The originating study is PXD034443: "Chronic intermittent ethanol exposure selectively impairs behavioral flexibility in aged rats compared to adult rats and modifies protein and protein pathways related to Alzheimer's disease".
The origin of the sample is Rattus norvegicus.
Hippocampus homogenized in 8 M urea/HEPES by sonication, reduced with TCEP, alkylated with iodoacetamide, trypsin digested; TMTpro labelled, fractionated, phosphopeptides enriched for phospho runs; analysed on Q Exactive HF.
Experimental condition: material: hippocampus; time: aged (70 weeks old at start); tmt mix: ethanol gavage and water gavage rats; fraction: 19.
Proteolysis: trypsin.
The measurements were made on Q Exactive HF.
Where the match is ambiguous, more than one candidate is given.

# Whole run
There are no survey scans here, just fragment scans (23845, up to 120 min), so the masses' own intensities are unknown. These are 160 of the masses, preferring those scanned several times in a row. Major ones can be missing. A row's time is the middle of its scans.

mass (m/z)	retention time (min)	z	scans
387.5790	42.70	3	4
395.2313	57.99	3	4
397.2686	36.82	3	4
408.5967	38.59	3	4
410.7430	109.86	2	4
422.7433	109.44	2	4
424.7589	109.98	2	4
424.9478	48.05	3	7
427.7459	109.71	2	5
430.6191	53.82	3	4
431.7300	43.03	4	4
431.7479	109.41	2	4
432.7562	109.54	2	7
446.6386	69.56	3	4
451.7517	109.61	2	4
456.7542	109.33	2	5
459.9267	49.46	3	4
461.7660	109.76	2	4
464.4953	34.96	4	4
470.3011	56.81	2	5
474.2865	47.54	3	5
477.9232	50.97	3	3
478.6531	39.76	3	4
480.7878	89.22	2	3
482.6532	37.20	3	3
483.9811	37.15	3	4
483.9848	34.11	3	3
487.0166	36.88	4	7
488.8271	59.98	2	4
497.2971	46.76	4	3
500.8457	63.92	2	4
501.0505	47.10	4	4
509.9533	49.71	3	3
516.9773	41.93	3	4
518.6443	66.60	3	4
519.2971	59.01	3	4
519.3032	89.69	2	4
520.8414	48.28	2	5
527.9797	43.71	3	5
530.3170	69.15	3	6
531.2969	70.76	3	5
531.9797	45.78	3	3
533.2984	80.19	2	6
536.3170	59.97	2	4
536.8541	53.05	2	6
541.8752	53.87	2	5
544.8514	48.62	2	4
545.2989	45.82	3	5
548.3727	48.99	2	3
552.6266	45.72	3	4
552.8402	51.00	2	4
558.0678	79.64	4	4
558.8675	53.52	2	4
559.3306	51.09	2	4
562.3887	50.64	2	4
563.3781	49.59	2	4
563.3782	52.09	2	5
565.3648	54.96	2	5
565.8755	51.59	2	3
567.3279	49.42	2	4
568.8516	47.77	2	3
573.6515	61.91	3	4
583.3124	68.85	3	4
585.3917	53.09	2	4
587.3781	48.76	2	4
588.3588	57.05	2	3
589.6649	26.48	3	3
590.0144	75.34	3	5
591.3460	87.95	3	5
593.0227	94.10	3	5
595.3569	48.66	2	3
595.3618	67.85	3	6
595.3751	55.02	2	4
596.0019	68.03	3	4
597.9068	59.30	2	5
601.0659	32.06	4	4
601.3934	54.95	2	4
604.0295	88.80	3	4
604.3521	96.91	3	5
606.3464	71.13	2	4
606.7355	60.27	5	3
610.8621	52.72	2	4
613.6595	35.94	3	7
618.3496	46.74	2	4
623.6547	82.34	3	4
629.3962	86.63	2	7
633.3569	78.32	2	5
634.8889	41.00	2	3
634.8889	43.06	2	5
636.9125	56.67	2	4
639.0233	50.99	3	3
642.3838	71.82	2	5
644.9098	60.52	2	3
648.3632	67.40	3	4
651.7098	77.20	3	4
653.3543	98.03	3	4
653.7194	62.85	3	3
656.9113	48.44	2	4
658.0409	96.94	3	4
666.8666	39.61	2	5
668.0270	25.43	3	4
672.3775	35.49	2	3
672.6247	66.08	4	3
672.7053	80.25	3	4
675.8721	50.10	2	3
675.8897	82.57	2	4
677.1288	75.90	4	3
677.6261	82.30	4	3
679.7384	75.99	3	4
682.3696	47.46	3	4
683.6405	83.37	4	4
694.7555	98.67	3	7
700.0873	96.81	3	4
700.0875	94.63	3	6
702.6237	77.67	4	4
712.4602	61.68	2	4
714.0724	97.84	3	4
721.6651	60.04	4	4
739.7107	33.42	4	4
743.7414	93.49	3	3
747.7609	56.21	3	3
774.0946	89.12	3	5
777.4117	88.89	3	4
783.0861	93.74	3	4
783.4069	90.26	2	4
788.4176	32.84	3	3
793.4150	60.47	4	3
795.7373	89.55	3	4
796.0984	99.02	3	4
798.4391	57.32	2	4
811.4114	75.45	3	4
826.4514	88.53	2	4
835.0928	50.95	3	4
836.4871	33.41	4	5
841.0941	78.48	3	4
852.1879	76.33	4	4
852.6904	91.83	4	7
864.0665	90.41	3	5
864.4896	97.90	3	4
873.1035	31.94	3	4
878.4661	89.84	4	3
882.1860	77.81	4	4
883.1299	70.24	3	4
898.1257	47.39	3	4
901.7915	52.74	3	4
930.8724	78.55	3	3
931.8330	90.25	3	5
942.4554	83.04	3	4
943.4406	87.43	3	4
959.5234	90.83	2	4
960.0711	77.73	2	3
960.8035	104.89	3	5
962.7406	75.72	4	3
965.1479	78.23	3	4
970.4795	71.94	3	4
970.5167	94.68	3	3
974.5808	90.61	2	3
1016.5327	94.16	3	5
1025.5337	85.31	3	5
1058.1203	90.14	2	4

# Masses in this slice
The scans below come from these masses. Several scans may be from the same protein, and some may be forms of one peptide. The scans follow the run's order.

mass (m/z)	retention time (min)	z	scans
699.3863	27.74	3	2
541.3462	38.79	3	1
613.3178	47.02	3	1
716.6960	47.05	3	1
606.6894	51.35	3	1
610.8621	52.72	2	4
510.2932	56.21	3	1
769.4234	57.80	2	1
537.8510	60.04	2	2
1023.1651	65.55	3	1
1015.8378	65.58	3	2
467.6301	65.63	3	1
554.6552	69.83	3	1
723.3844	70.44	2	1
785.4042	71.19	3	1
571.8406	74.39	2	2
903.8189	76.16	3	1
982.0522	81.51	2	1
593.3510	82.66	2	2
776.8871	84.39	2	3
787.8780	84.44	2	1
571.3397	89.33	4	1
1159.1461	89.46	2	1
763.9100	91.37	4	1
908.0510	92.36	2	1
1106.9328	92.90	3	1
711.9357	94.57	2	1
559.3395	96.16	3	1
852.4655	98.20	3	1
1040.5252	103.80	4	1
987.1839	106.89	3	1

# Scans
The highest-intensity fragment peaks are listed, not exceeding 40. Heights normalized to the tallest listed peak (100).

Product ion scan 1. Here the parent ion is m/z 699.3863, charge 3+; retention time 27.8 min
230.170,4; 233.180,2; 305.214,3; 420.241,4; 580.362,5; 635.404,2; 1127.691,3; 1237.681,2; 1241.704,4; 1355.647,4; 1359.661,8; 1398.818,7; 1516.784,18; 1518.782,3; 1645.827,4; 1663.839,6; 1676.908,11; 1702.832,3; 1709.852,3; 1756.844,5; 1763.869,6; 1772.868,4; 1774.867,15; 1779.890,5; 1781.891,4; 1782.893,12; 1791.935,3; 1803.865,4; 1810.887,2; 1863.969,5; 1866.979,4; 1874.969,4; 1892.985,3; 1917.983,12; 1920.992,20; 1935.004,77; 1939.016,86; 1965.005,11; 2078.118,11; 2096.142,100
Top hit: [TMTpro]-DYDRDK[TMTpro]DEK[TMTpro] (90%)
From: Reticulocalbin-1 (Rcn1, D3ZUB0)
Ions assigned: {"parent": 2096.142, "b7": 1516.784, "y8": 1676.908, "y6": 1398.818, "y2": 580.362, "b8": 1645.827, "b1": 420.241, "y4": 1127.691, "cleaved tag": 305.214}

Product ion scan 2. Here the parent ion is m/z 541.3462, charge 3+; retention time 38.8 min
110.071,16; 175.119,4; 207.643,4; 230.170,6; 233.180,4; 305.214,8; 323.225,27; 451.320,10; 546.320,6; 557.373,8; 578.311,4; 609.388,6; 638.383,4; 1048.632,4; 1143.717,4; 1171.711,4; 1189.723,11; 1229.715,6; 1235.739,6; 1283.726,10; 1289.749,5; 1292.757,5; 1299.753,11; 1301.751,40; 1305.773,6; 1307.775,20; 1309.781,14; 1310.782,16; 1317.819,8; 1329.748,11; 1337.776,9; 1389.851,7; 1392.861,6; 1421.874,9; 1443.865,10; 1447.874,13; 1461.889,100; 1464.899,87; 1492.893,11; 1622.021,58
Top hit: [TMTpro]-IRPLTQGTK[TMTpro] (90%)
From: R3H domain and coiled-coil containing 1 (R3hcc1, F1LZB0)
Ions assigned: {"parent": 1622.021, "y1": 451.320, "cleaved tag": 305.214, "b2-NH3": 557.373, "y3": 609.388, "y7": 1048.632, "a8": 1143.717, "b8": 1171.711}

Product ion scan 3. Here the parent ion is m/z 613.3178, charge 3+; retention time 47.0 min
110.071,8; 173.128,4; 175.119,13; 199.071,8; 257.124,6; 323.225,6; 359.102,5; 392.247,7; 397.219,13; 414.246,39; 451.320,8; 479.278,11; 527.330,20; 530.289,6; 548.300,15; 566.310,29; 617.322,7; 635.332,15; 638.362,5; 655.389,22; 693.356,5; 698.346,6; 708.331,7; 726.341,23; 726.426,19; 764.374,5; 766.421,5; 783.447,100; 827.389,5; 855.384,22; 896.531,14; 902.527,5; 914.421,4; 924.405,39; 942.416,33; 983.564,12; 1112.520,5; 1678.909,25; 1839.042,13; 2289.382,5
Top hit: [TMTpro]-SSSC[Carbamidomethyl]ESLGAQLPAAR (99%)
From: Phosphatidylinositol-3,5-bisphosphate 3-phosphatase MTMR2 (Mtmr2, A6JN73)
Ions assigned: {"y8": 783.447, "y4": 414.246, "b6-H2O": 924.405, "b6": 942.416, "b3": 566.310, "b4": 726.341, "b5": 855.384, "y6": 655.389, "y5": 527.330, "y7": 726.426, "b3-H2O": 548.300, "y9": 896.531, "y1": 175.119, "y4-NH3": 397.219, "y10": 983.564, "b2": 479.278, "b4-H2O": 708.331, "b1": 392.247, "GAQ internal": 257.124, "a4": 698.346, "y6-NH3": 638.362, "y8-NH3": 766.421, "b8": 1112.520, "a5": 827.389, "a6": 914.421}

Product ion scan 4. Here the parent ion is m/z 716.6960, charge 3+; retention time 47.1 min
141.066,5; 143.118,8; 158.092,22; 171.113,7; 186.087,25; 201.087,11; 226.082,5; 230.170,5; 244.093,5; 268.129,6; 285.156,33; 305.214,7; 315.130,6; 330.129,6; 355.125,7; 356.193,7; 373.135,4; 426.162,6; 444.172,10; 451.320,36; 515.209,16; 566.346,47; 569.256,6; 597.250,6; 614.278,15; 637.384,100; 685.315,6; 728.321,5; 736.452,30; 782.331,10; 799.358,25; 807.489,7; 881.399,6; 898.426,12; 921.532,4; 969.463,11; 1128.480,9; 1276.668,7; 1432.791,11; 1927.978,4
Top hit: NAVAEENAVAEENAVADK[TMTpro] (99%)
From: Outer kinetochore KNL1 complex subunit ZWINT (Zwint, Q8VIL3)
Ions assigned: {"y3": 637.384, "y2": 566.346, "y1": 451.320, "b3": 285.156, "y4": 736.452, "b2": 186.087, "b8": 799.358, "a2": 158.092, "b6": 614.278, "b9": 898.426, "AE internal": 201.087, "b10": 969.463, "b8-NH3": 782.331, "AEEN internal": 444.172, "AV-CO internal": 143.118, "b4": 356.193, "AV internal": 171.113, "EEN-H2O internal": 355.125, "y5": 807.489, "cleaved tag": 305.214, "b9-NH3": 881.399, "b3-NH3": 268.129, "b6-NH3": 597.250, "ENA internal": 315.130, "AEE internal": 330.129, "EN-H2O internal": 226.082, "b7": 728.321, "EN internal": 244.093, "y6": 921.532, "EEN internal": 373.135}

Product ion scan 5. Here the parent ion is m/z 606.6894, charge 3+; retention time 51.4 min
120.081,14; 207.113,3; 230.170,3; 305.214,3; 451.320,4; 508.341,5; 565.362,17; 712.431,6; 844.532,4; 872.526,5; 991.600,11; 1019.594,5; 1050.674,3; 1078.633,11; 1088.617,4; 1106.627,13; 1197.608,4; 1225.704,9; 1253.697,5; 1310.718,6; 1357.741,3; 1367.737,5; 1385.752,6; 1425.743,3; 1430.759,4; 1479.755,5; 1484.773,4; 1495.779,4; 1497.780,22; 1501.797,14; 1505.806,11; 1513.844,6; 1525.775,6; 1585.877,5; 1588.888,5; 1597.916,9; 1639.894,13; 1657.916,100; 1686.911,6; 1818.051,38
Top hit: [TMTpro]-RPVGASFSFGGK[TMTpro] (99%)
From: Protein transport protein Sec31A (Sec31a, Q9Z2Q1)
Ions assigned: {"parent": 1818.051, "y3": 565.362, "imm(F)": 120.081, "b8": 1106.627, "a8": 1078.633, "a7": 991.600, "a9": 1225.704, "b10": 1310.718, "y4": 712.431, "b7": 1019.594, "b6": 872.526, "b9": 1253.697, "b11": 1367.737, "y2": 508.341, "y1": 451.320, "a6": 844.532, "b8-H2O": 1088.617, "cleaved tag": 305.214, "y11": 1357.741}

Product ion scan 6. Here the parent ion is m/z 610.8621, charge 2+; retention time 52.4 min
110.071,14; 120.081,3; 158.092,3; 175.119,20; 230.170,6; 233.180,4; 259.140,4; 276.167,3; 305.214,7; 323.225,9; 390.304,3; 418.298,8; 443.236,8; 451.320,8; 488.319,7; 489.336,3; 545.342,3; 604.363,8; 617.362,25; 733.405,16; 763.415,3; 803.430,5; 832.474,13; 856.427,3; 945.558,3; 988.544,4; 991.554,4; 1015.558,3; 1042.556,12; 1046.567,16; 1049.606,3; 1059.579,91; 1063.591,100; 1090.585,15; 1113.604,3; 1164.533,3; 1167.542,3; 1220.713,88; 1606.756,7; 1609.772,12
Top hit: [TMTpro]-LADEVITR (99%)
From: DDB1- and CUL4-associated factor 6 (Dcaf6, A0A8I5ZQH9)
Ions assigned: {"parent": 1220.713, "y5": 617.362, "y1": 175.119, "b4": 733.405, "b5": 832.474, "b1": 418.298, "b3": 604.363, "cleaved tag": 305.214, "y4": 488.319, "y7": 803.430, "y2-NH3": 259.140, "y1-NH3": 158.092, "b6": 945.558, "a1": 390.304, "b2": 489.336, "y2": 276.167}

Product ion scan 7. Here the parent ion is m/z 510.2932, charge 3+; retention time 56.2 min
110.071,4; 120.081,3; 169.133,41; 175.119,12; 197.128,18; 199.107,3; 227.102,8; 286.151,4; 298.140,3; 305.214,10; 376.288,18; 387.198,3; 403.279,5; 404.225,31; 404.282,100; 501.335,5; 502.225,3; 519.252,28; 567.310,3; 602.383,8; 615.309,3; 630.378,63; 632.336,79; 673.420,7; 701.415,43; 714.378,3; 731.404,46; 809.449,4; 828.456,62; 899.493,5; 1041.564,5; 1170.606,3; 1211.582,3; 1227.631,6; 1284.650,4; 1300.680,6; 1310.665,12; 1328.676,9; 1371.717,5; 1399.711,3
Top hit: [TMTpro]-VPEAPVIDTQR (99%)
From: Tripartite motif-containing protein 46 (Trim46, A0A0G2JXN2)
Ions assigned: {"b1": 404.282, "y5": 632.336, "b3": 630.378, "y7": 828.456, "y6": 731.404, "b4": 701.415, "PV-CO internal": 169.133, "y3": 404.225, "y4": 519.252, "a1": 376.288, "PV internal": 197.128, "y1": 175.119, "cleaved tag": 305.214, "PE internal": 227.102, "a3": 602.383, "a4": 673.420, "b2": 501.335, "y8": 899.493, "y2-NH3": 286.151, "PE-CO internal": 199.107, "PEA internal": 298.140, "y4-NH3": 502.225, "y6-NH3": 714.378, "y5-NH3": 615.309, "y3-NH3": 387.198}

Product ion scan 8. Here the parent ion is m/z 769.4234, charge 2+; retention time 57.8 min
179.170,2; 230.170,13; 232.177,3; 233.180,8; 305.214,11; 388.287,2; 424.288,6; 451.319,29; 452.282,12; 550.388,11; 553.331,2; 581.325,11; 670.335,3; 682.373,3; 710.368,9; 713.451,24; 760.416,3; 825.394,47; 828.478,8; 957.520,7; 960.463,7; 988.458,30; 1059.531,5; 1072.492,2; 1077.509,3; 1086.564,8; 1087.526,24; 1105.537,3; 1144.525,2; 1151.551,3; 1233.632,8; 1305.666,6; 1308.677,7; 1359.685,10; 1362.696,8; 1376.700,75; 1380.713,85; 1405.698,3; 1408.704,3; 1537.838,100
Top hit: [TMTpro]-FEEDYVK[TMTpro] (99%)
From: Sulfotransferase 1 family member D1 (Sult1d1, G3V9R3)
Ions assigned: {"parent": 1537.838, "b4": 825.394, "b5": 988.458, "y1": 451.319, "y3": 713.451, "b6": 1087.526, "b1": 452.282, "y2": 550.388, "cleaved tag": 305.214, "b2": 581.325, "b3": 710.368, "y4": 828.478, "y6": 1086.564, "y5": 957.520, "a5": 960.463, "a1": 424.288, "a6": 1059.531, "parent-H2O++": 760.416, "a3": 682.373, "a2": 553.331}

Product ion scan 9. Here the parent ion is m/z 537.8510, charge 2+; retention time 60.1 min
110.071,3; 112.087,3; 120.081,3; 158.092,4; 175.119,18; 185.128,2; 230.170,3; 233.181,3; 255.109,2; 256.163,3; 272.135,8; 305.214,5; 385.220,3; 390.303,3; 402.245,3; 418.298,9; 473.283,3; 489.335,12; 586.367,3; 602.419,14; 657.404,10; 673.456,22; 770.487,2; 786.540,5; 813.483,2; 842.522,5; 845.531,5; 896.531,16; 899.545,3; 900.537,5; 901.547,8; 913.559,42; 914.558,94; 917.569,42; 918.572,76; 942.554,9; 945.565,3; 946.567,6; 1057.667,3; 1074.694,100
Top hit: [TMTpro]-IALALNR (99%)
From: Protein transport protein Sec31A (Sec31a, Q9Z2Q1)
Ions assigned: {"parent": 1074.694, "b4": 673.456, "y1": 175.119, "b3": 602.419, "b2": 489.335, "y6": 657.404, "b1": 418.298, "y2-NH3": 272.135, "b5": 786.540, "cleaved tag": 305.214, "y1-NH3": 158.092, "a1": 390.303, "y4": 473.283, "y5": 586.367, "y3": 402.245, "y3-NH3": 385.220, "imm(R-NH3)": 112.087}

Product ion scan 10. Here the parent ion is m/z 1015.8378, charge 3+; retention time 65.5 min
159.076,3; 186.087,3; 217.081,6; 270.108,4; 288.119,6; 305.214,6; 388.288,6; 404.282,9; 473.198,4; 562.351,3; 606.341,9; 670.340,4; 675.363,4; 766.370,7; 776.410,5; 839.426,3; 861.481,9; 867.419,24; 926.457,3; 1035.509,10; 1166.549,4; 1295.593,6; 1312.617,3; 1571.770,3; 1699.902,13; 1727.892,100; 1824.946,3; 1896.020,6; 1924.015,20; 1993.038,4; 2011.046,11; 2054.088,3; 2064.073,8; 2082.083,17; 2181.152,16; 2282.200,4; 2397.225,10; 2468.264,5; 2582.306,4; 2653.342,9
Top hit: [TMTpro]-VSDC[Carbamidomethyl]TPAMEK[TMTpro]PVSAVTDANASEAS (99%)
From: Golgi reassembly stacking protein 2 (Gorasp2, A0A8I6A616)
Ions assigned: {"b10": 1727.892, "b5": 867.419, "b12": 1924.015, "b14": 2082.083, "b15": 2181.152, "a10": 1699.902, "b13": 2011.046, "b17": 2397.225, "b7": 1035.509, "PAMEK[TMTpro] internal": 861.481, "b3": 606.341, "b1": 404.282, "b20": 2653.342, "b14-H2O": 2064.073, "b4": 766.370, "TD internal": 217.081, "a12": 1896.020, "b9": 1295.593, "cleaved tag": 305.214, "y3-H2O": 288.119, "b18": 2468.264, "b13-H2O": 1993.038, "b8": 1166.549, "b16": 2282.200, "b19": 2582.306, "a5": 839.426, "AN internal": 186.087, "a14": 2054.088, "b11": 1824.946, "y2-H2O": 159.076, "y23-H2O++": 1312.617, "EK[TMTpro] internal": 562.351}

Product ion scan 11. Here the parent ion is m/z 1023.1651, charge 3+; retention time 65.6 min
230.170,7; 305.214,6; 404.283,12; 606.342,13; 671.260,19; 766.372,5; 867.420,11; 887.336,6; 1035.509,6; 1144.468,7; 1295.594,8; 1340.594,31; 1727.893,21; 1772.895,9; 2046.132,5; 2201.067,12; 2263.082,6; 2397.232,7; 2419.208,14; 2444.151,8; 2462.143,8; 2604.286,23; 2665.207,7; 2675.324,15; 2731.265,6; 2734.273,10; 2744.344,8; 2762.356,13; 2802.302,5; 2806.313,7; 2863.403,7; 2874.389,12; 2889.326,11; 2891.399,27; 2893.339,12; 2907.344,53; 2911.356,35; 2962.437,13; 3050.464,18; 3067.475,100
Against scan 10, this peptide measures about 21.98 Da heavier. The peaks in common include scan 10's b1, b3, b4, b5, b7, b9 and b10. Shifted by that mass: scan 10's b17 to 2419.208, b19 to 2604.286, b20 to 2675.324.
Top hit: [TMTpro]-VSDC[Carbamidomethyl]TPAMEK[TMTpro]PVSAVTDANASEAS and a sodium ion in place of a proton (+21.982 Da), position not fixed by the fragments (90%)
From: Golgi reassembly stacking protein 2 (Gorasp2, A0A8I6A616)
Ions assigned: {"parent": 3067.475, "y14": 1340.594, "b22": 2891.399, "b19": 2604.286, "b10": 1727.893, "b20": 2675.324, "b17": 2419.208, "b21": 2762.356, "b23": 2962.437, "b3": 606.342, "b22-NH3": 2874.389, "y19": 2201.067, "b1": 404.283, "b5": 867.420, "y15": 1772.895, "b21-H2O": 2744.344, "y21-H2O": 2444.151, "y21": 2462.143, "b9": 1295.594, "y12": 1144.468, "a22": 2863.403, "cleaved tag": 305.214, "b7": 1035.509, "y9": 887.336, "b4": 766.372}

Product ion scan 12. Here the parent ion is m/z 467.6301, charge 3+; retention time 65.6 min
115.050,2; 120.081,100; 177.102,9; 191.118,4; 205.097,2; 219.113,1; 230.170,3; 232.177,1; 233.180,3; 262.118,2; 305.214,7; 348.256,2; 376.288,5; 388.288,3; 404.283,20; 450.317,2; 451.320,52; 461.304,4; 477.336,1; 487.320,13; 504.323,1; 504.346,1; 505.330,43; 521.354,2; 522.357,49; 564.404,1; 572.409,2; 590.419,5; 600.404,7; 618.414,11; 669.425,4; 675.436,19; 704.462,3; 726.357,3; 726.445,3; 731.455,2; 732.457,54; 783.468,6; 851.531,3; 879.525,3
Top hit: [TMTpro]-VTIGGFAK[TMTpro] (99%)
From: Tripartite motif-containing protein 46 (Trim46, A0A0G2JXN2)
Ions assigned: {"imm(F)": 120.081, "b5": 732.457, "y1": 451.320, "y2": 522.357, "b2": 505.330, "b1": 404.283, "b4": 675.436, "b2-H2O": 487.320, "b3": 618.414, "GF-CO internal": 177.102, "cleaved tag": 305.214, "b3-H2O": 600.404, "y5": 783.468, "a1": 376.288, "a3": 590.419, "y3": 669.425, "FA-CO internal": 191.118, "a5": 704.462, "a6": 851.531, "b6": 879.525, "y4": 726.445, "GGF internal": 262.118, "GF internal": 205.097, "GG internal": 115.050, "y2-H2O": 504.346, "FA internal": 219.113, "a2": 477.336}

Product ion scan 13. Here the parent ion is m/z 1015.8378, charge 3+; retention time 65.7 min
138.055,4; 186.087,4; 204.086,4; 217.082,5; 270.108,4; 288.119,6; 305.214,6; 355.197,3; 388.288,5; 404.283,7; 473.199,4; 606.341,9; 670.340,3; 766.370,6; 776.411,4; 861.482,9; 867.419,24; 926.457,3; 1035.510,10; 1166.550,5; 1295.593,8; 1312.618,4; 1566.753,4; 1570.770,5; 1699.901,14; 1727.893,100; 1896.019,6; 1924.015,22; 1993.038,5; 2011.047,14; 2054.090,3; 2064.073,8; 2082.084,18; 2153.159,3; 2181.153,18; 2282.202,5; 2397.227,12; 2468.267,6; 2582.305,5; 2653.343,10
The same precursor as scan 10 and at about the same time. Shared peaks include scan 10's b13, b14, b15, b16, b17, b18, b19 and b20.
Top hit: [TMTpro]-VSDC[Carbamidomethyl]TPAMEK[TMTpro]PVSAVTDANASEAS (99%)
From: Golgi reassembly stacking protein 2 (Gorasp2, A0A8I6A616)
Ions assigned: {"b10": 1727.893, "b5": 867.419, "b12": 1924.015, "b15": 2181.153, "b14": 2082.084, "b13": 2011.047, "a10": 1699.901, "b17": 2397.227, "b7": 1035.510, "b20": 2653.343, "PAMEK[TMTpro] internal": 861.482, "b3": 606.341, "b14-H2O": 2064.073, "b9": 1295.593, "b1": 404.283, "b4": 766.370, "y3-H2O": 288.119, "b18": 2468.267, "cleaved tag": 305.214, "a12": 1896.019, "b19": 2582.305, "TD internal": 217.082, "b16": 2282.202, "b13-H2O": 1993.038, "b8": 1166.550, "y23-H2O++": 1312.618, "AN internal": 186.087, "a15": 2153.159, "PVSA internal": 355.197, "a14": 2054.090}

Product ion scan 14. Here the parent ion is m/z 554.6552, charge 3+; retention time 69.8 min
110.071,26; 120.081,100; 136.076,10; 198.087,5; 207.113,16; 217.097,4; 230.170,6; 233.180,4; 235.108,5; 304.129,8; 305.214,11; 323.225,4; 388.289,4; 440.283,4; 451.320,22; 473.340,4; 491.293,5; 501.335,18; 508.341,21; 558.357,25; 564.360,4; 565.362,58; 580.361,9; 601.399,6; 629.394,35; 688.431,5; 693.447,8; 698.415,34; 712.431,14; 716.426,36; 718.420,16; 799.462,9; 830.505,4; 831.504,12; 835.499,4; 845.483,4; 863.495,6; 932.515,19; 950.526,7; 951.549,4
Relative to scan 5, the neutral mass is about 156.10 Da lighter. Shared peaks include that scan's y1, y2, y3 and y4. Shifted by that mass: scan 5's b6 to 716.426 (b5 here), b7 to 863.495 (b6 here), b8 to 950.526 (b7 here).
Top hit: [TMTpro]-PVGASFSFGGK[TMTpro] (99%)
From: Protein transport protein Sec31A (Sec31a, Q9Z2Q1)
Ions assigned: {"imm(F)": 120.081, "y3": 565.362, "b5": 716.426, "b4": 629.394, "b5-H2O": 698.415, "b3": 558.357, "y1": 451.320, "y2": 508.341, "b7-H2O": 932.515, "b2": 501.335, "SF-CO internal": 207.113, "y4": 712.431, "cleaved tag": 305.214, "y5": 799.462, "b7": 950.526, "a4": 601.399, "b6": 863.495, "SF internal": 235.108, "a5": 688.431, "SF-H2O internal": 217.097, "b6-H2O": 845.483, "a6": 835.499, "a2": 473.340}

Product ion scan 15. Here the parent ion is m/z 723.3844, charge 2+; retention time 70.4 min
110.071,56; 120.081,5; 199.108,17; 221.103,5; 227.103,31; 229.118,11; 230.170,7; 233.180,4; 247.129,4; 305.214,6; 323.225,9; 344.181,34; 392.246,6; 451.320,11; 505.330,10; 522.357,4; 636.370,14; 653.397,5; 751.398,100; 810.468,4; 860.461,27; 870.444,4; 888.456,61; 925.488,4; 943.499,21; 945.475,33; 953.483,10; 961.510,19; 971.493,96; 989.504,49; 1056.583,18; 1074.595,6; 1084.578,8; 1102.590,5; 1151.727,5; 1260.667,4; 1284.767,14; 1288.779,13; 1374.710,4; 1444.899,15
Top hit: [TMTpro]-SLMDHTIPEV (99%)
From: Syntenin-1 (Sdcbp, Q9JI92)
Ions assigned: {"b4": 751.398, "b6-H2O": 971.493, "b5": 888.456, "imm(H)": 110.071, "b6": 989.504, "y3": 344.181, "PE internal": 227.103, "a5": 860.461, "a6": 961.510, "PE-CO internal": 199.108, "b3": 636.370, "y2-H2O": 229.118, "b2": 505.330, "b7-H2O": 1084.578, "cleaved tag": 305.214, "b1": 392.246, "a7": 1074.595, "b7": 1102.590, "b5-H2O": 870.444, "y2": 247.129}

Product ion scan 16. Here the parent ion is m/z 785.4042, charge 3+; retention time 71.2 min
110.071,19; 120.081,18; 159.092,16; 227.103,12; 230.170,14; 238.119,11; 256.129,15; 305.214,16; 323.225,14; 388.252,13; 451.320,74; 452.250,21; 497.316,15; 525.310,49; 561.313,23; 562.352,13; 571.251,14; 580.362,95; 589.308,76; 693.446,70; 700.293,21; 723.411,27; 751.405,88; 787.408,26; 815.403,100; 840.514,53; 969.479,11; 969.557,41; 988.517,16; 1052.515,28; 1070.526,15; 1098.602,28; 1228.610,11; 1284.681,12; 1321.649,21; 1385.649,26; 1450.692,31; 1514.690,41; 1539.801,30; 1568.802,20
Top hit: [TMTpro]-M[Oxidation]HPEPGTWEEFLEK[TMTpro] (99%)
From: Sulfotransferase 1 family member D1 (Sult1d1, G3V9R3)
Ions assigned: {"b4": 815.403, "y2": 580.362, "b4-CH4SO": 751.405, "b2": 589.308, "y1": 451.320, "y3": 693.446, "y4": 840.514, "b2-CH4SO": 525.310, "b10": 1514.690, "y5": 969.557, "b10-CH4SO": 1450.692, "y10": 1539.801, "b7-H2O": 1052.515, "y6": 1098.602, "a4": 787.408, "b9": 1385.649, "a2": 561.313, "PGTWEE internal": 700.293, "b9-CH4SO": 1321.649, "b1": 452.250, "imm(H)": 110.071, "imm(F)": 120.081, "cleaved tag": 305.214, "imm(W)": 159.092, "PGT internal": 256.129, "b7": 1070.526, "PGTWE internal": 571.251, "y2-H2O": 562.352, "y7": 1284.681, "PE internal": 227.103, "PGT-H2O internal": 238.119, "b6": 969.479}

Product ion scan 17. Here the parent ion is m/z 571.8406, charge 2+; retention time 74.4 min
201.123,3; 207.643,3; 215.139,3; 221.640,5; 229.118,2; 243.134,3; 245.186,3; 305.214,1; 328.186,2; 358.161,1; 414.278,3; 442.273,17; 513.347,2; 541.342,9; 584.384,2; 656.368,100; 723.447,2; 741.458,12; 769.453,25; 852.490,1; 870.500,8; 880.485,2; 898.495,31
Top hit: [TMTpro]-HVDLEIL (95%)
From: Proton-coupled zinc antiporter SLC30A9, mitochondrial (Slc30a9, A0A8I5ZUD8)
Ions assigned: {"b3": 656.368, "b5": 898.495, "b4": 769.453, "b1": 442.273, "a4": 741.458, "b2": 541.342, "a5": 870.500, "y2": 245.186, "DL-CO internal": 201.123, "a1": 414.278, "LE internal": 243.134, "LE-CO internal": 215.139, "VDL internal": 328.186, "DL internal": 229.118, "a2": 513.347, "b5-H2O": 880.485, "DLE internal": 358.161, "cleaved tag": 305.214}

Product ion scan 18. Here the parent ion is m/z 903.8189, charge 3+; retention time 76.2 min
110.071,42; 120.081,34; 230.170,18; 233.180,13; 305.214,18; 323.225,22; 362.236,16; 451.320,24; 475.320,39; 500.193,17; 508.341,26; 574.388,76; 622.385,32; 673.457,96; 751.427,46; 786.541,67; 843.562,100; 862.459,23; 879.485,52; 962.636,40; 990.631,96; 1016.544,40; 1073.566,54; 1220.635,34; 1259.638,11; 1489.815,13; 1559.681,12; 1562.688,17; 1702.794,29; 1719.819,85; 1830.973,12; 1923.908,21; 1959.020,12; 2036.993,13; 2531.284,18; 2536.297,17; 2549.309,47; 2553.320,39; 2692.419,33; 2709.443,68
Top hit: [TMTpro]-GLVVLGFPC[Carbamidomethyl]NQFGHQENGK[TMTpro] (99%)
From: Glutathione peroxidase 1 (Gpx1, P04041)
Ions assigned: {"b6": 843.562, "b7": 990.631, "b4": 673.457, "y12": 1719.819, "b3": 574.388, "parent": 2709.443, "b5": 786.541, "y7": 1073.566, "y5": 879.485, "y4": 751.427, "imm(H)": 110.071, "a7": 962.636, "y6": 1016.544, "b2": 475.320, "imm(F)": 120.081, "y8": 1220.635, "y3": 622.385, "y12-NH3": 1702.794, "y2": 508.341, "y1": 451.320, "y5-NH3": 862.459, "y14": 1923.908, "cleaved tag": 305.214, "PC[Carbamidomethyl]NQ internal": 500.193, "b1": 362.236, "y15": 2036.993, "b11": 1489.815, "b14": 1830.973, "b15": 1959.020}

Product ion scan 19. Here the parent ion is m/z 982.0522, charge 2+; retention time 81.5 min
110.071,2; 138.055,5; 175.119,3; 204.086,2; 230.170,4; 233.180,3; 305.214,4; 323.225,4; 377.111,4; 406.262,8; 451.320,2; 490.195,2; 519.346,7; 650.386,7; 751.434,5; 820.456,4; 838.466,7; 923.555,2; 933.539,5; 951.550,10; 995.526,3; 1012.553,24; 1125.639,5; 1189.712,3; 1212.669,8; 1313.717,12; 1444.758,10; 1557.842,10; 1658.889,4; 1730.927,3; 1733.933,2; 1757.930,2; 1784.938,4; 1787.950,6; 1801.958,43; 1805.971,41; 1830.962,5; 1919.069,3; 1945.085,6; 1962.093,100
Top hit: [TMTpro]-TLMTSLPSLVQQQGR (99%)
From: Neurochondrin (Ncdn, O35095)
Ions assigned: {"y9": 1012.553, "y12": 1313.717, "b6": 951.550, "y13": 1444.758, "y14": 1557.842, "b1": 406.262, "y11": 1212.669, "b5": 838.466, "b2": 519.346, "b3": 650.386, "b6-H2O": 933.539, "y10": 1125.639, "b4": 751.434, "b5-H2O": 820.456, "cleaved tag": 305.214, "y1": 175.119, "y9-NH3": 995.526, "a6": 923.555}

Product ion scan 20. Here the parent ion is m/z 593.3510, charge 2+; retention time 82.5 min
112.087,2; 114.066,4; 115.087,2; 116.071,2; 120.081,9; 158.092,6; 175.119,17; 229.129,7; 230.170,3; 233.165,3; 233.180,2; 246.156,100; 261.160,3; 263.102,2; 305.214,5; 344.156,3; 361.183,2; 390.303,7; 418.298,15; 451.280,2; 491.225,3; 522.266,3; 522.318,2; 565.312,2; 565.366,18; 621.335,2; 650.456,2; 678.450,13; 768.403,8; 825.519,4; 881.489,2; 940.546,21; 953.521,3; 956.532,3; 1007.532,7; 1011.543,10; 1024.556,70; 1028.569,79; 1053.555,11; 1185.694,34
Top hit: [TMTpro]-IFIFDAR (99%)
From: Phosphatidylinositol-3,5-bisphosphate 3-phosphatase MTMR2 (Mtmr2, A6JN73)
Ions assigned: {"y2": 246.156, "parent": 1185.694, "b5": 940.546, "b2": 565.366, "y1": 175.119, "b1": 418.298, "b3": 678.450, "imm(F)": 120.081, "y6": 768.403, "y2-NH3": 229.129, "a1": 390.303, "y1-NH3": 158.092, "cleaved tag": 305.214, "b4": 825.519, "FI-CO internal": 233.165, "FI internal": 261.160, "y3-NH3": 344.156, "y4-NH3": 491.225, "a3": 650.456, "y3": 361.183, "imm(R-NH3)": 112.087, "FD internal": 263.102, "y5": 621.335}

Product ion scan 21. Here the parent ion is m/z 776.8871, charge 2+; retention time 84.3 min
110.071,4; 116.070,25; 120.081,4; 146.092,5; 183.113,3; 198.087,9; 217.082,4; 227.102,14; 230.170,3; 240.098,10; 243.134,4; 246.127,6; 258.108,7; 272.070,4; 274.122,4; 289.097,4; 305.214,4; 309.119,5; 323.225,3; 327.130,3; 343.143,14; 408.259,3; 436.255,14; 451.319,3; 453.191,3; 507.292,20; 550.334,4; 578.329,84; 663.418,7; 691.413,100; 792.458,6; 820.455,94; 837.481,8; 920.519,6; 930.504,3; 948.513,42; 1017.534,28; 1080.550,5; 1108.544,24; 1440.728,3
Top hit: [TMTpro]-MAALEQC[Carbamidomethyl]LSEP (99%)
From: Neurochondrin (Ncdn, O35095)
Ions assigned: {"b4": 691.413, "b5": 820.455, "b3": 578.329, "b6": 948.513, "y1": 116.070, "b7": 1108.544, "b2": 507.292, "y2-H2O": 227.102, "b1": 436.255, "EQ-H2O internal": 240.098, "EQ internal": 258.108, "a4": 663.418, "C[Carbamidomethyl]L-CO internal": 246.127, "a6": 920.519, "a5": 792.458, "a7": 1080.550, "C[Carbamidomethyl]L internal": 274.122, "LE internal": 243.134, "QC[Carbamidomethyl] internal": 289.097, "a3": 550.334, "SE internal": 217.082, "cleaved tag": 305.214, "b6-H2O": 930.504, "a1": 408.259}

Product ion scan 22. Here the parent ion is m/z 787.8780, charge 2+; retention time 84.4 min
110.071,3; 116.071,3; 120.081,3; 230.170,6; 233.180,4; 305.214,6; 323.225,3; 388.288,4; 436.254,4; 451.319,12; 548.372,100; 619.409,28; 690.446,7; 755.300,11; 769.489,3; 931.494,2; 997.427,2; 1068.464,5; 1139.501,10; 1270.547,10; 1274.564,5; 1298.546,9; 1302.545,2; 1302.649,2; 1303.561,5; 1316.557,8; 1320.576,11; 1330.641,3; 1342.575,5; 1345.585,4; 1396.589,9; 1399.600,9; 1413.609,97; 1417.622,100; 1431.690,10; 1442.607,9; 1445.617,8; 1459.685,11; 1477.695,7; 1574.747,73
Top hit: [TMTpro]-MAALEQC[Carbamidomethyl]LSEP + a sodium ion in place of a proton (+21.982 Da) (site open) (40%)
From: Neurochondrin (Ncdn, O35095), if the peptide is right
Ions assigned: {"parent": 1574.747, "y6": 755.300, "b10": 1459.685, "a10": 1431.690, "y10": 1139.501, "cleaved tag": 305.214, "y9": 1068.464, "b1": 436.254, "y1": 116.071, "y8": 997.427, "b6-NH3": 931.494}

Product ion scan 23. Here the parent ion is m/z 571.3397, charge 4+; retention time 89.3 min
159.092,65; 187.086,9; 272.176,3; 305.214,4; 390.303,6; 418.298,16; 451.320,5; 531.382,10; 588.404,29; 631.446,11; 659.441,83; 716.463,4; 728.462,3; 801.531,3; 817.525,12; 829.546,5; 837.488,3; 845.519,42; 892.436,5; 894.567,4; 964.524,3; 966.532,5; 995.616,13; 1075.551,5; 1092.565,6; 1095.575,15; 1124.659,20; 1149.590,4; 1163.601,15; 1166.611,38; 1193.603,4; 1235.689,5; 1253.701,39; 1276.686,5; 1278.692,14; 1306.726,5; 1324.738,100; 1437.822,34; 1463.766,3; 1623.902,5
Top hit: [TMTpro]-ILGAWLAEETSSLRK[TMTpro] (99%)
From: Neurochondrin (Ncdn, O35095)
Ions assigned: {"y9": 1324.738, "b4": 659.441, "imm(W)": 159.092, "b5": 845.519, "y8": 1253.701, "y10": 1437.822, "b3": 588.404, "y7": 1124.659, "b1": 418.298, "y6": 995.616, "a5": 817.525, "a4": 631.446, "b2": 531.382, "a1": 390.303, "y8-H2O": 1235.689, "y1": 451.320, "y9-H2O": 1306.726, "y11": 1623.902, "cleaved tag": 305.214, "y5": 894.567}

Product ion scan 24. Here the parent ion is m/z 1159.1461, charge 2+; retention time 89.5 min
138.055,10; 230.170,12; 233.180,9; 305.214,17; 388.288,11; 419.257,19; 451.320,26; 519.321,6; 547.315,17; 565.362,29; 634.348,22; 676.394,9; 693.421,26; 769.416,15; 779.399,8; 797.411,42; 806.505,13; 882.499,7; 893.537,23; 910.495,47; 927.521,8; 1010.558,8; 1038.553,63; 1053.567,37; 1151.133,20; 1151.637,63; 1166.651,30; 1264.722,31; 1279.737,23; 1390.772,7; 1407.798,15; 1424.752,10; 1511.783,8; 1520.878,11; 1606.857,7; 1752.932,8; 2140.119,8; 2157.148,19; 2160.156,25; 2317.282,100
Top hit: [TMTpro]-NQSYLQLLC[Carbamidomethyl]SLQNK[TMTpro] (99%)
From: Outer kinetochore KNL1 complex subunit ZWINT (Zwint, Q8VIL3)
Ions assigned: {"parent": 2317.282, "b6": 1038.553, "b7": 1151.637, "b5": 910.495, "b4": 797.411, "y6": 1053.567, "b8": 1264.722, "y7": 1166.651, "y2": 565.362, "y1": 451.320, "y3": 693.421, "y8": 1279.737, "y5": 893.537, "b3": 634.348, "b1": 419.257, "b2": 547.315, "cleaved tag": 305.214, "a4": 769.416, "y9": 1407.798, "y4": 806.505, "y10": 1520.878, "b9": 1424.752, "y3-NH3": 676.394, "b4-H2O": 779.399, "b10": 1511.783, "a6": 1010.558, "b12": 1752.932, "b11-H2O": 1606.857, "y9-NH3": 1390.772, "a5": 882.499, "a2": 519.321}

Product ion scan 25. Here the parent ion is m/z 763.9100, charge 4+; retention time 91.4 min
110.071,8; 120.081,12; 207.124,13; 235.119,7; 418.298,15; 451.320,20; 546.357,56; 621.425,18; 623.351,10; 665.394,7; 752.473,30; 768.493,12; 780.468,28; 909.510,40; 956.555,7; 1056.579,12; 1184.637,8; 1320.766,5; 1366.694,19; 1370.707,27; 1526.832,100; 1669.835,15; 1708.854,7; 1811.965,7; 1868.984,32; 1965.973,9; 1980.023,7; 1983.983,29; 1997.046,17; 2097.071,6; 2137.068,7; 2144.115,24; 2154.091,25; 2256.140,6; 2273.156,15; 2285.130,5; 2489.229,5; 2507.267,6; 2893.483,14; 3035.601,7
Top hit: no reliable match

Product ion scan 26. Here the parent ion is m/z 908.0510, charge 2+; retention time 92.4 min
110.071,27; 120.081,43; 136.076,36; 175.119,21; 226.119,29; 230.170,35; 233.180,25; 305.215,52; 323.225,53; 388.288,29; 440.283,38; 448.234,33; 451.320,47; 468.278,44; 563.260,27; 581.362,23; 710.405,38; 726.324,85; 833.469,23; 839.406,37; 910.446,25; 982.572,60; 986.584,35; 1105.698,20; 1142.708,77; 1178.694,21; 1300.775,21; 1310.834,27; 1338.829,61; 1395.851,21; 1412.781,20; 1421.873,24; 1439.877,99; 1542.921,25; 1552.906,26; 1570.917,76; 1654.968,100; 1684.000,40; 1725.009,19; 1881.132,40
Top hit: [TMTpro]-YLEK[TMTpro]PVTMLL (99%)
From: Dihydrolipoyllysine-residue acetyltransferase component of pyruvate dehydrogenase complex, mitochondrial (Dlat, P08461)
Ions assigned: {"b7": 1439.877, "b4": 1142.708, "b8": 1570.917, "b6": 1338.829, "cleaved tag": 305.215, "b1": 468.278, "b9": 1684.000, "a1": 440.283, "b3": 710.405, "imm(Y)": 136.076, "a6": 1310.834, "b8-H2O": 1552.906, "a8": 1542.921, "b7-H2O": 1421.873, "b2": 581.362, "y7": 1105.698}

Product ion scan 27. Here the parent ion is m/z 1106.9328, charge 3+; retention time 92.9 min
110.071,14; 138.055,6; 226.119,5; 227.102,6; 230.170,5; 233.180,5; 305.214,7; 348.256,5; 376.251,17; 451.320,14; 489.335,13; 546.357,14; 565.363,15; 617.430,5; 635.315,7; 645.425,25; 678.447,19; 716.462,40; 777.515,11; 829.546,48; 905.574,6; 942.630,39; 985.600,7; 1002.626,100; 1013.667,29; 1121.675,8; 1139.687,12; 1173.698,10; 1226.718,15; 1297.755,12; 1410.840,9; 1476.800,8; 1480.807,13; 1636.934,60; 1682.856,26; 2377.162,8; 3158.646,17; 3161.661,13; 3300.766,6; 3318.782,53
Top hit: [TMTpro]-ALGVALLAC[Carbamidomethyl]FC[Carbamidomethyl]SDPELASHPQVLNK[TMTpro] (99%)
From: Neurochondrin (Ncdn, O35095)
Ions assigned: {"y6": 1002.626, "y12": 1636.934, "parent": 3318.782, "b6": 829.546, "b5": 716.462, "b7": 942.630, "b8": 1013.667, "b13": 1682.856, "b4": 645.425, "y3": 678.447, "b1": 376.251, "y2": 565.363, "y8": 1226.718, "y1": 451.320, "imm(H)": 110.071, "b3": 546.357, "b11": 1480.807, "b2": 489.335, "y7": 1139.687, "y9": 1297.755, "y4": 777.515, "b9": 1173.698, "y10": 1410.840, "y18": 2377.162, "PELASH internal": 635.315, "cleaved tag": 305.214, "y6-NH3": 985.600, "PE internal": 227.102, "y5": 905.574, "a1": 348.256, "a4": 617.430, "PQ internal": 226.119}

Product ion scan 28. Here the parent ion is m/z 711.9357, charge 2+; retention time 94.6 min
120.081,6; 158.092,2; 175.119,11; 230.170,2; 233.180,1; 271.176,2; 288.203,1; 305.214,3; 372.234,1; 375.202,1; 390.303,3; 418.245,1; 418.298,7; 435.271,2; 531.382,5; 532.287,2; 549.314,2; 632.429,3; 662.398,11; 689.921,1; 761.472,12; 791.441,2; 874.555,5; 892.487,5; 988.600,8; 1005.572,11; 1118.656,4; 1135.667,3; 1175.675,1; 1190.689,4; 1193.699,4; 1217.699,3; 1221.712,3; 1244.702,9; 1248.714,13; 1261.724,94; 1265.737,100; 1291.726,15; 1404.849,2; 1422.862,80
Top hit: [TMTpro]-LLTELNFLR (99%)
From: Tripartite motif-containing protein 46 (Trim46, A0A0G2JXN2)
Ions assigned: {"parent": 1422.862, "b4": 761.472, "y1": 175.119, "y8": 1005.572, "y5": 662.398, "b6": 988.600, "b1": 418.298, "imm(F)": 120.081, "y7": 892.487, "b5": 874.555, "b2": 531.382, "b7": 1135.667, "b3": 632.429, "a1": 390.303, "cleaved tag": 305.214, "y6": 791.441, "y4-NH3": 532.287, "y2-NH3": 271.176, "y3": 435.271, "y1-NH3": 158.092, "y4": 549.314, "y3-NH3": 418.245, "y2": 288.203, "LNF internal": 375.202}

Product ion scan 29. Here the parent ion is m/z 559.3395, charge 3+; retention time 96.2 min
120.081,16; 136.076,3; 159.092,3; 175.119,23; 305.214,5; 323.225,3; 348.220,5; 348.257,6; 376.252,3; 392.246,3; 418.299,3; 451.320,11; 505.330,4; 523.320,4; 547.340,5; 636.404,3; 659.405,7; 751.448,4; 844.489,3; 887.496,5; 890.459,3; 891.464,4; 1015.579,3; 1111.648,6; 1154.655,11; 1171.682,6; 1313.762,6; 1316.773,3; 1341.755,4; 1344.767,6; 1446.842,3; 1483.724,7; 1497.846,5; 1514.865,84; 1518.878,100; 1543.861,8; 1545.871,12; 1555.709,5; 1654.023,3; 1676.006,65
Top hit: [TMTpro]-SIPGLPLLLAAER + a sodium ion in place of a proton (+21.982 Da) (site open) (40%)
From: Tripartite motif-containing protein 46 (Trim46, A0A0G2JXN2), if the peptide is right
Ions assigned: {"parent": 1676.006, "y1": 175.119, "y11-NH3": 1154.655, "b4": 659.405, "y11": 1171.682, "cleaved tag": 305.214, "y8-NH3": 887.496, "b2": 505.330, "b1": 392.246}

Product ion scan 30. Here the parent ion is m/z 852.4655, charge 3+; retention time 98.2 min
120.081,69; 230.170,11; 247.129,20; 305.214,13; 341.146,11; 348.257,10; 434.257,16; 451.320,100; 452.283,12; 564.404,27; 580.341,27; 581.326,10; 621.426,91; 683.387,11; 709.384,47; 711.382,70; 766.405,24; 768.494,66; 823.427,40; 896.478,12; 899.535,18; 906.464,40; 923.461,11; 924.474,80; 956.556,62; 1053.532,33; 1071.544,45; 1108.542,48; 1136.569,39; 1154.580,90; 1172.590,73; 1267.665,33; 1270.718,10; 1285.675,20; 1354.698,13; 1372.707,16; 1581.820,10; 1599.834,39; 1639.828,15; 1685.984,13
Top hit: [TMTpro]-EFQGGTFTISNLGMFGIK[TMTpro] (99%)
From: Dihydrolipoyllysine-residue acetyltransferase component of pyruvate dehydrogenase complex, mitochondrial (Dlat, P08461)
Ions assigned: {"y1": 451.320, "y3": 621.426, "b8-H2O": 1154.580, "b6": 924.474, "b8": 1172.590, "imm(F)": 120.081, "y4": 768.494, "y6": 956.556, "b3": 709.384, "b7": 1071.544, "b5": 823.427, "b6-H2O": 906.464, "b12": 1599.834, "b7-H2O": 1053.532, "b9-H2O": 1267.665, "y2": 564.404, "b4": 766.405, "b9": 1285.675, "y5": 899.535, "b1": 434.257, "b10": 1372.707, "b13-NH3": 1639.828, "b10-H2O": 1354.698, "cleaved tag": 305.214, "a6": 896.478, "b2": 581.326, "y9": 1270.718, "b12-H2O": 1581.820}

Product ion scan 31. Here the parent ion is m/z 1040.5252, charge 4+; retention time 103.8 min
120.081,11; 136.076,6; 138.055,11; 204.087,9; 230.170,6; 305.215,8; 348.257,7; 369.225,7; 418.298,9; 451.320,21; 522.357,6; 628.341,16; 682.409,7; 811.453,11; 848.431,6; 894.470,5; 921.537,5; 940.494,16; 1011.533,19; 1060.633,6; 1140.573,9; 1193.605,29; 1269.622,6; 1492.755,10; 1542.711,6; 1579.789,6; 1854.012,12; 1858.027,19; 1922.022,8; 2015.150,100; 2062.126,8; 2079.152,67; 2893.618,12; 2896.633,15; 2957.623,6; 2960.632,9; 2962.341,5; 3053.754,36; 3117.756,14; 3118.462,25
Top hit: no confident match

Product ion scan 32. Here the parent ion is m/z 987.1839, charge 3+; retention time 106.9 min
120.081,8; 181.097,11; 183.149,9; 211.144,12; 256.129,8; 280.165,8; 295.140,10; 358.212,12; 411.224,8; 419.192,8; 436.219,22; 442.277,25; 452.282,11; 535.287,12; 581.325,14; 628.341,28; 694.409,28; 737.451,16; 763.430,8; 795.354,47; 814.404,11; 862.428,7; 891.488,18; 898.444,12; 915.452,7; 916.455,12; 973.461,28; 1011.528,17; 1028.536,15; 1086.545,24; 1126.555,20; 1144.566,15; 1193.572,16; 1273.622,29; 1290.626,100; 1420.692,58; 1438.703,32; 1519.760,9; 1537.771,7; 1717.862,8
Top hit: [TMTpro]-FELC[Trioxidation]QLLPLFLPPTTVPPEC[Carbamidomethyl]HR (40%)
From: Neurochondrin (Ncdn, O35095), if the peptide is right
Ions assigned: {"y11": 1290.626, "y6": 795.354, "b5": 973.461, "b3": 694.409, "b6": 1086.545, "y10": 1193.572, "b2": 581.325, "PLF internal": 358.212, "LP internal": 211.144, "b1": 452.282, "LP-CO internal": 183.149, "imm(F)": 120.081}

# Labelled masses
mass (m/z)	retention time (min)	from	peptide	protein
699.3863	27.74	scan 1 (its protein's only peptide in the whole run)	[TMTpro]-DYDRDK[TMTpro]DEK[TMTpro]	Rcn1 (rests on one peptide)
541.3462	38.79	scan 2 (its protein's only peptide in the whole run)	[TMTpro]-IRPLTQGTK[TMTpro]	R3hcc1 (rests on one peptide)
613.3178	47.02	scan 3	[TMTpro]-SSSC[Carbamidomethyl]ESLGAQLPAAR	Mtmr2
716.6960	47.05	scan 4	NAVAEENAVAEENAVADK[TMTpro]	Zwint
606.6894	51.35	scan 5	[TMTpro]-RPVGASFSFGGK[TMTpro]	Sec31a
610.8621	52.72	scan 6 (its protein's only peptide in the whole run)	[TMTpro]-LADEVITR	Dcaf6 (rests on one peptide)
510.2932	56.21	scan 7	[TMTpro]-VPEAPVIDTQR	Trim46
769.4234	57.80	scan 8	[TMTpro]-FEEDYVK[TMTpro]	Sult1d1
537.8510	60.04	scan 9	[TMTpro]-IALALNR	Sec31a
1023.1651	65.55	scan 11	[TMTpro]-VSDC[Carbamidomethyl]TPAMEK[TMTpro]PVSAVTDANASEAS with a sodium ion in place of a proton (+21.982 Da); the site is not settled	Gorasp2
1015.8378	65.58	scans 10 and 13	[TMTpro]-VSDC[Carbamidomethyl]TPAMEK[TMTpro]PVSAVTDANASEAS	Gorasp2
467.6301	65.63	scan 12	[TMTpro]-VTIGGFAK[TMTpro]	Trim46
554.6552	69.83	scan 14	[TMTpro]-PVGASFSFGGK[TMTpro]	Sec31a
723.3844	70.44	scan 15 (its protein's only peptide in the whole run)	[TMTpro]-SLMDHTIPEV	Sdcbp (rests on one peptide)
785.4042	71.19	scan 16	[TMTpro]-M[Oxidation]HPEPGTWEEFLEK[TMTpro]	Sult1d1
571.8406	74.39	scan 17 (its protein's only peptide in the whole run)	[TMTpro]-HVDLEIL	Slc30a9 (rests on one peptide)
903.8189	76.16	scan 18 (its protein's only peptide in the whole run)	[TMTpro]-GLVVLGFPC[Carbamidomethyl]NQFGHQENGK[TMTpro]	Gpx1 (rests on one peptide)
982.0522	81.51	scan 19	[TMTpro]-TLMTSLPSLVQQQGR	Ncdn
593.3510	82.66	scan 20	[TMTpro]-IFIFDAR	Mtmr2
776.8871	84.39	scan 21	[TMTpro]-MAALEQC[Carbamidomethyl]LSEP	Ncdn
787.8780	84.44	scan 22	[TMTpro]-MAALEQC[Carbamidomethyl]LSEP + a sodium ion in place of a proton (+21.982 Da) (site open) (only a guess)	Ncdn, if the peptide is right
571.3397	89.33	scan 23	[TMTpro]-ILGAWLAEETSSLRK[TMTpro]	Ncdn
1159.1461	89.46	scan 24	[TMTpro]-NQSYLQLLC[Carbamidomethyl]SLQNK[TMTpro]	Zwint
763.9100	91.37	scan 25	unknown	-
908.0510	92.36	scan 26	[TMTpro]-YLEK[TMTpro]PVTMLL	Dlat
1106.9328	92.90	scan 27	[TMTpro]-ALGVALLAC[Carbamidomethyl]FC[Carbamidomethyl]SDPELASHPQVLNK[TMTpro]	Ncdn
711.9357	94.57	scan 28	[TMTpro]-LLTELNFLR	Trim46
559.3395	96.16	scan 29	[TMTpro]-SIPGLPLLLAAER plus a sodium ion in place of a proton (+21.982 Da), site not determined (only a guess)	Trim46, if the peptide is right
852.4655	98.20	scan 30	[TMTpro]-EFQGGTFTISNLGMFGIK[TMTpro]	Dlat
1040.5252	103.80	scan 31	unknown	-
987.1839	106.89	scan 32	[TMTpro]-FELC[Trioxidation]QLLPLFLPPTTVPPEC[Carbamidomethyl]HR (only a guess)	Ncdn, if the peptide is right

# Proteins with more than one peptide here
- Scans 3 and 20: 2 peptides of Phosphatidylinositol-3,5-bisphosphate 3-phosphatase MTMR2 (Mtmr2, A6JN73). These scans cover residues 4-18 and 316-322 of its 643 residues.
- Scans 4 and 24: 2 peptides of Outer kinetochore KNL1 complex subunit ZWINT (Zwint, Q8VIL3). These scans cover residues 13-30 and 230-243 of its 266 residues.
- Scans 5, 9 and 14: 3 peptides of Protein transport protein Sec31A (Sec31a, Q9Z2Q1). These scans cover residues 392-403 and 503-509 of its 1249 residues.
- Scans 7, 12 and 28: 3 peptides of Tripartite motif-containing protein 46 (Trim46, A0A0G2JXN2). These scans cover residues 420-439 and 750-757 of its 759 residues. Scan 29 may belong here too.
- Scans 8 and 16: 2 peptides of Sulfotransferase 1 family member D1 (Sult1d1, G3V9R3). These scans cover residues 148-161 and 276-282 of its 295 residues.
- Scans 19, 21, 23 and 27: 4 peptides of Neurochondrin (Ncdn, O35095). These scans cover residues 105-129, 398-412, 548-562 and 719-729 of its 729 residues. Scans 22 and 32 may belong here too.
- Scans 26 and 30: 2 peptides of Dihydrolipoyllysine-residue acetyltransferase component of pyruvate dehydrogenase complex, mitochondrial (Dlat, P08461). These scans cover residues 542-559 and 623-632 of its 632 residues.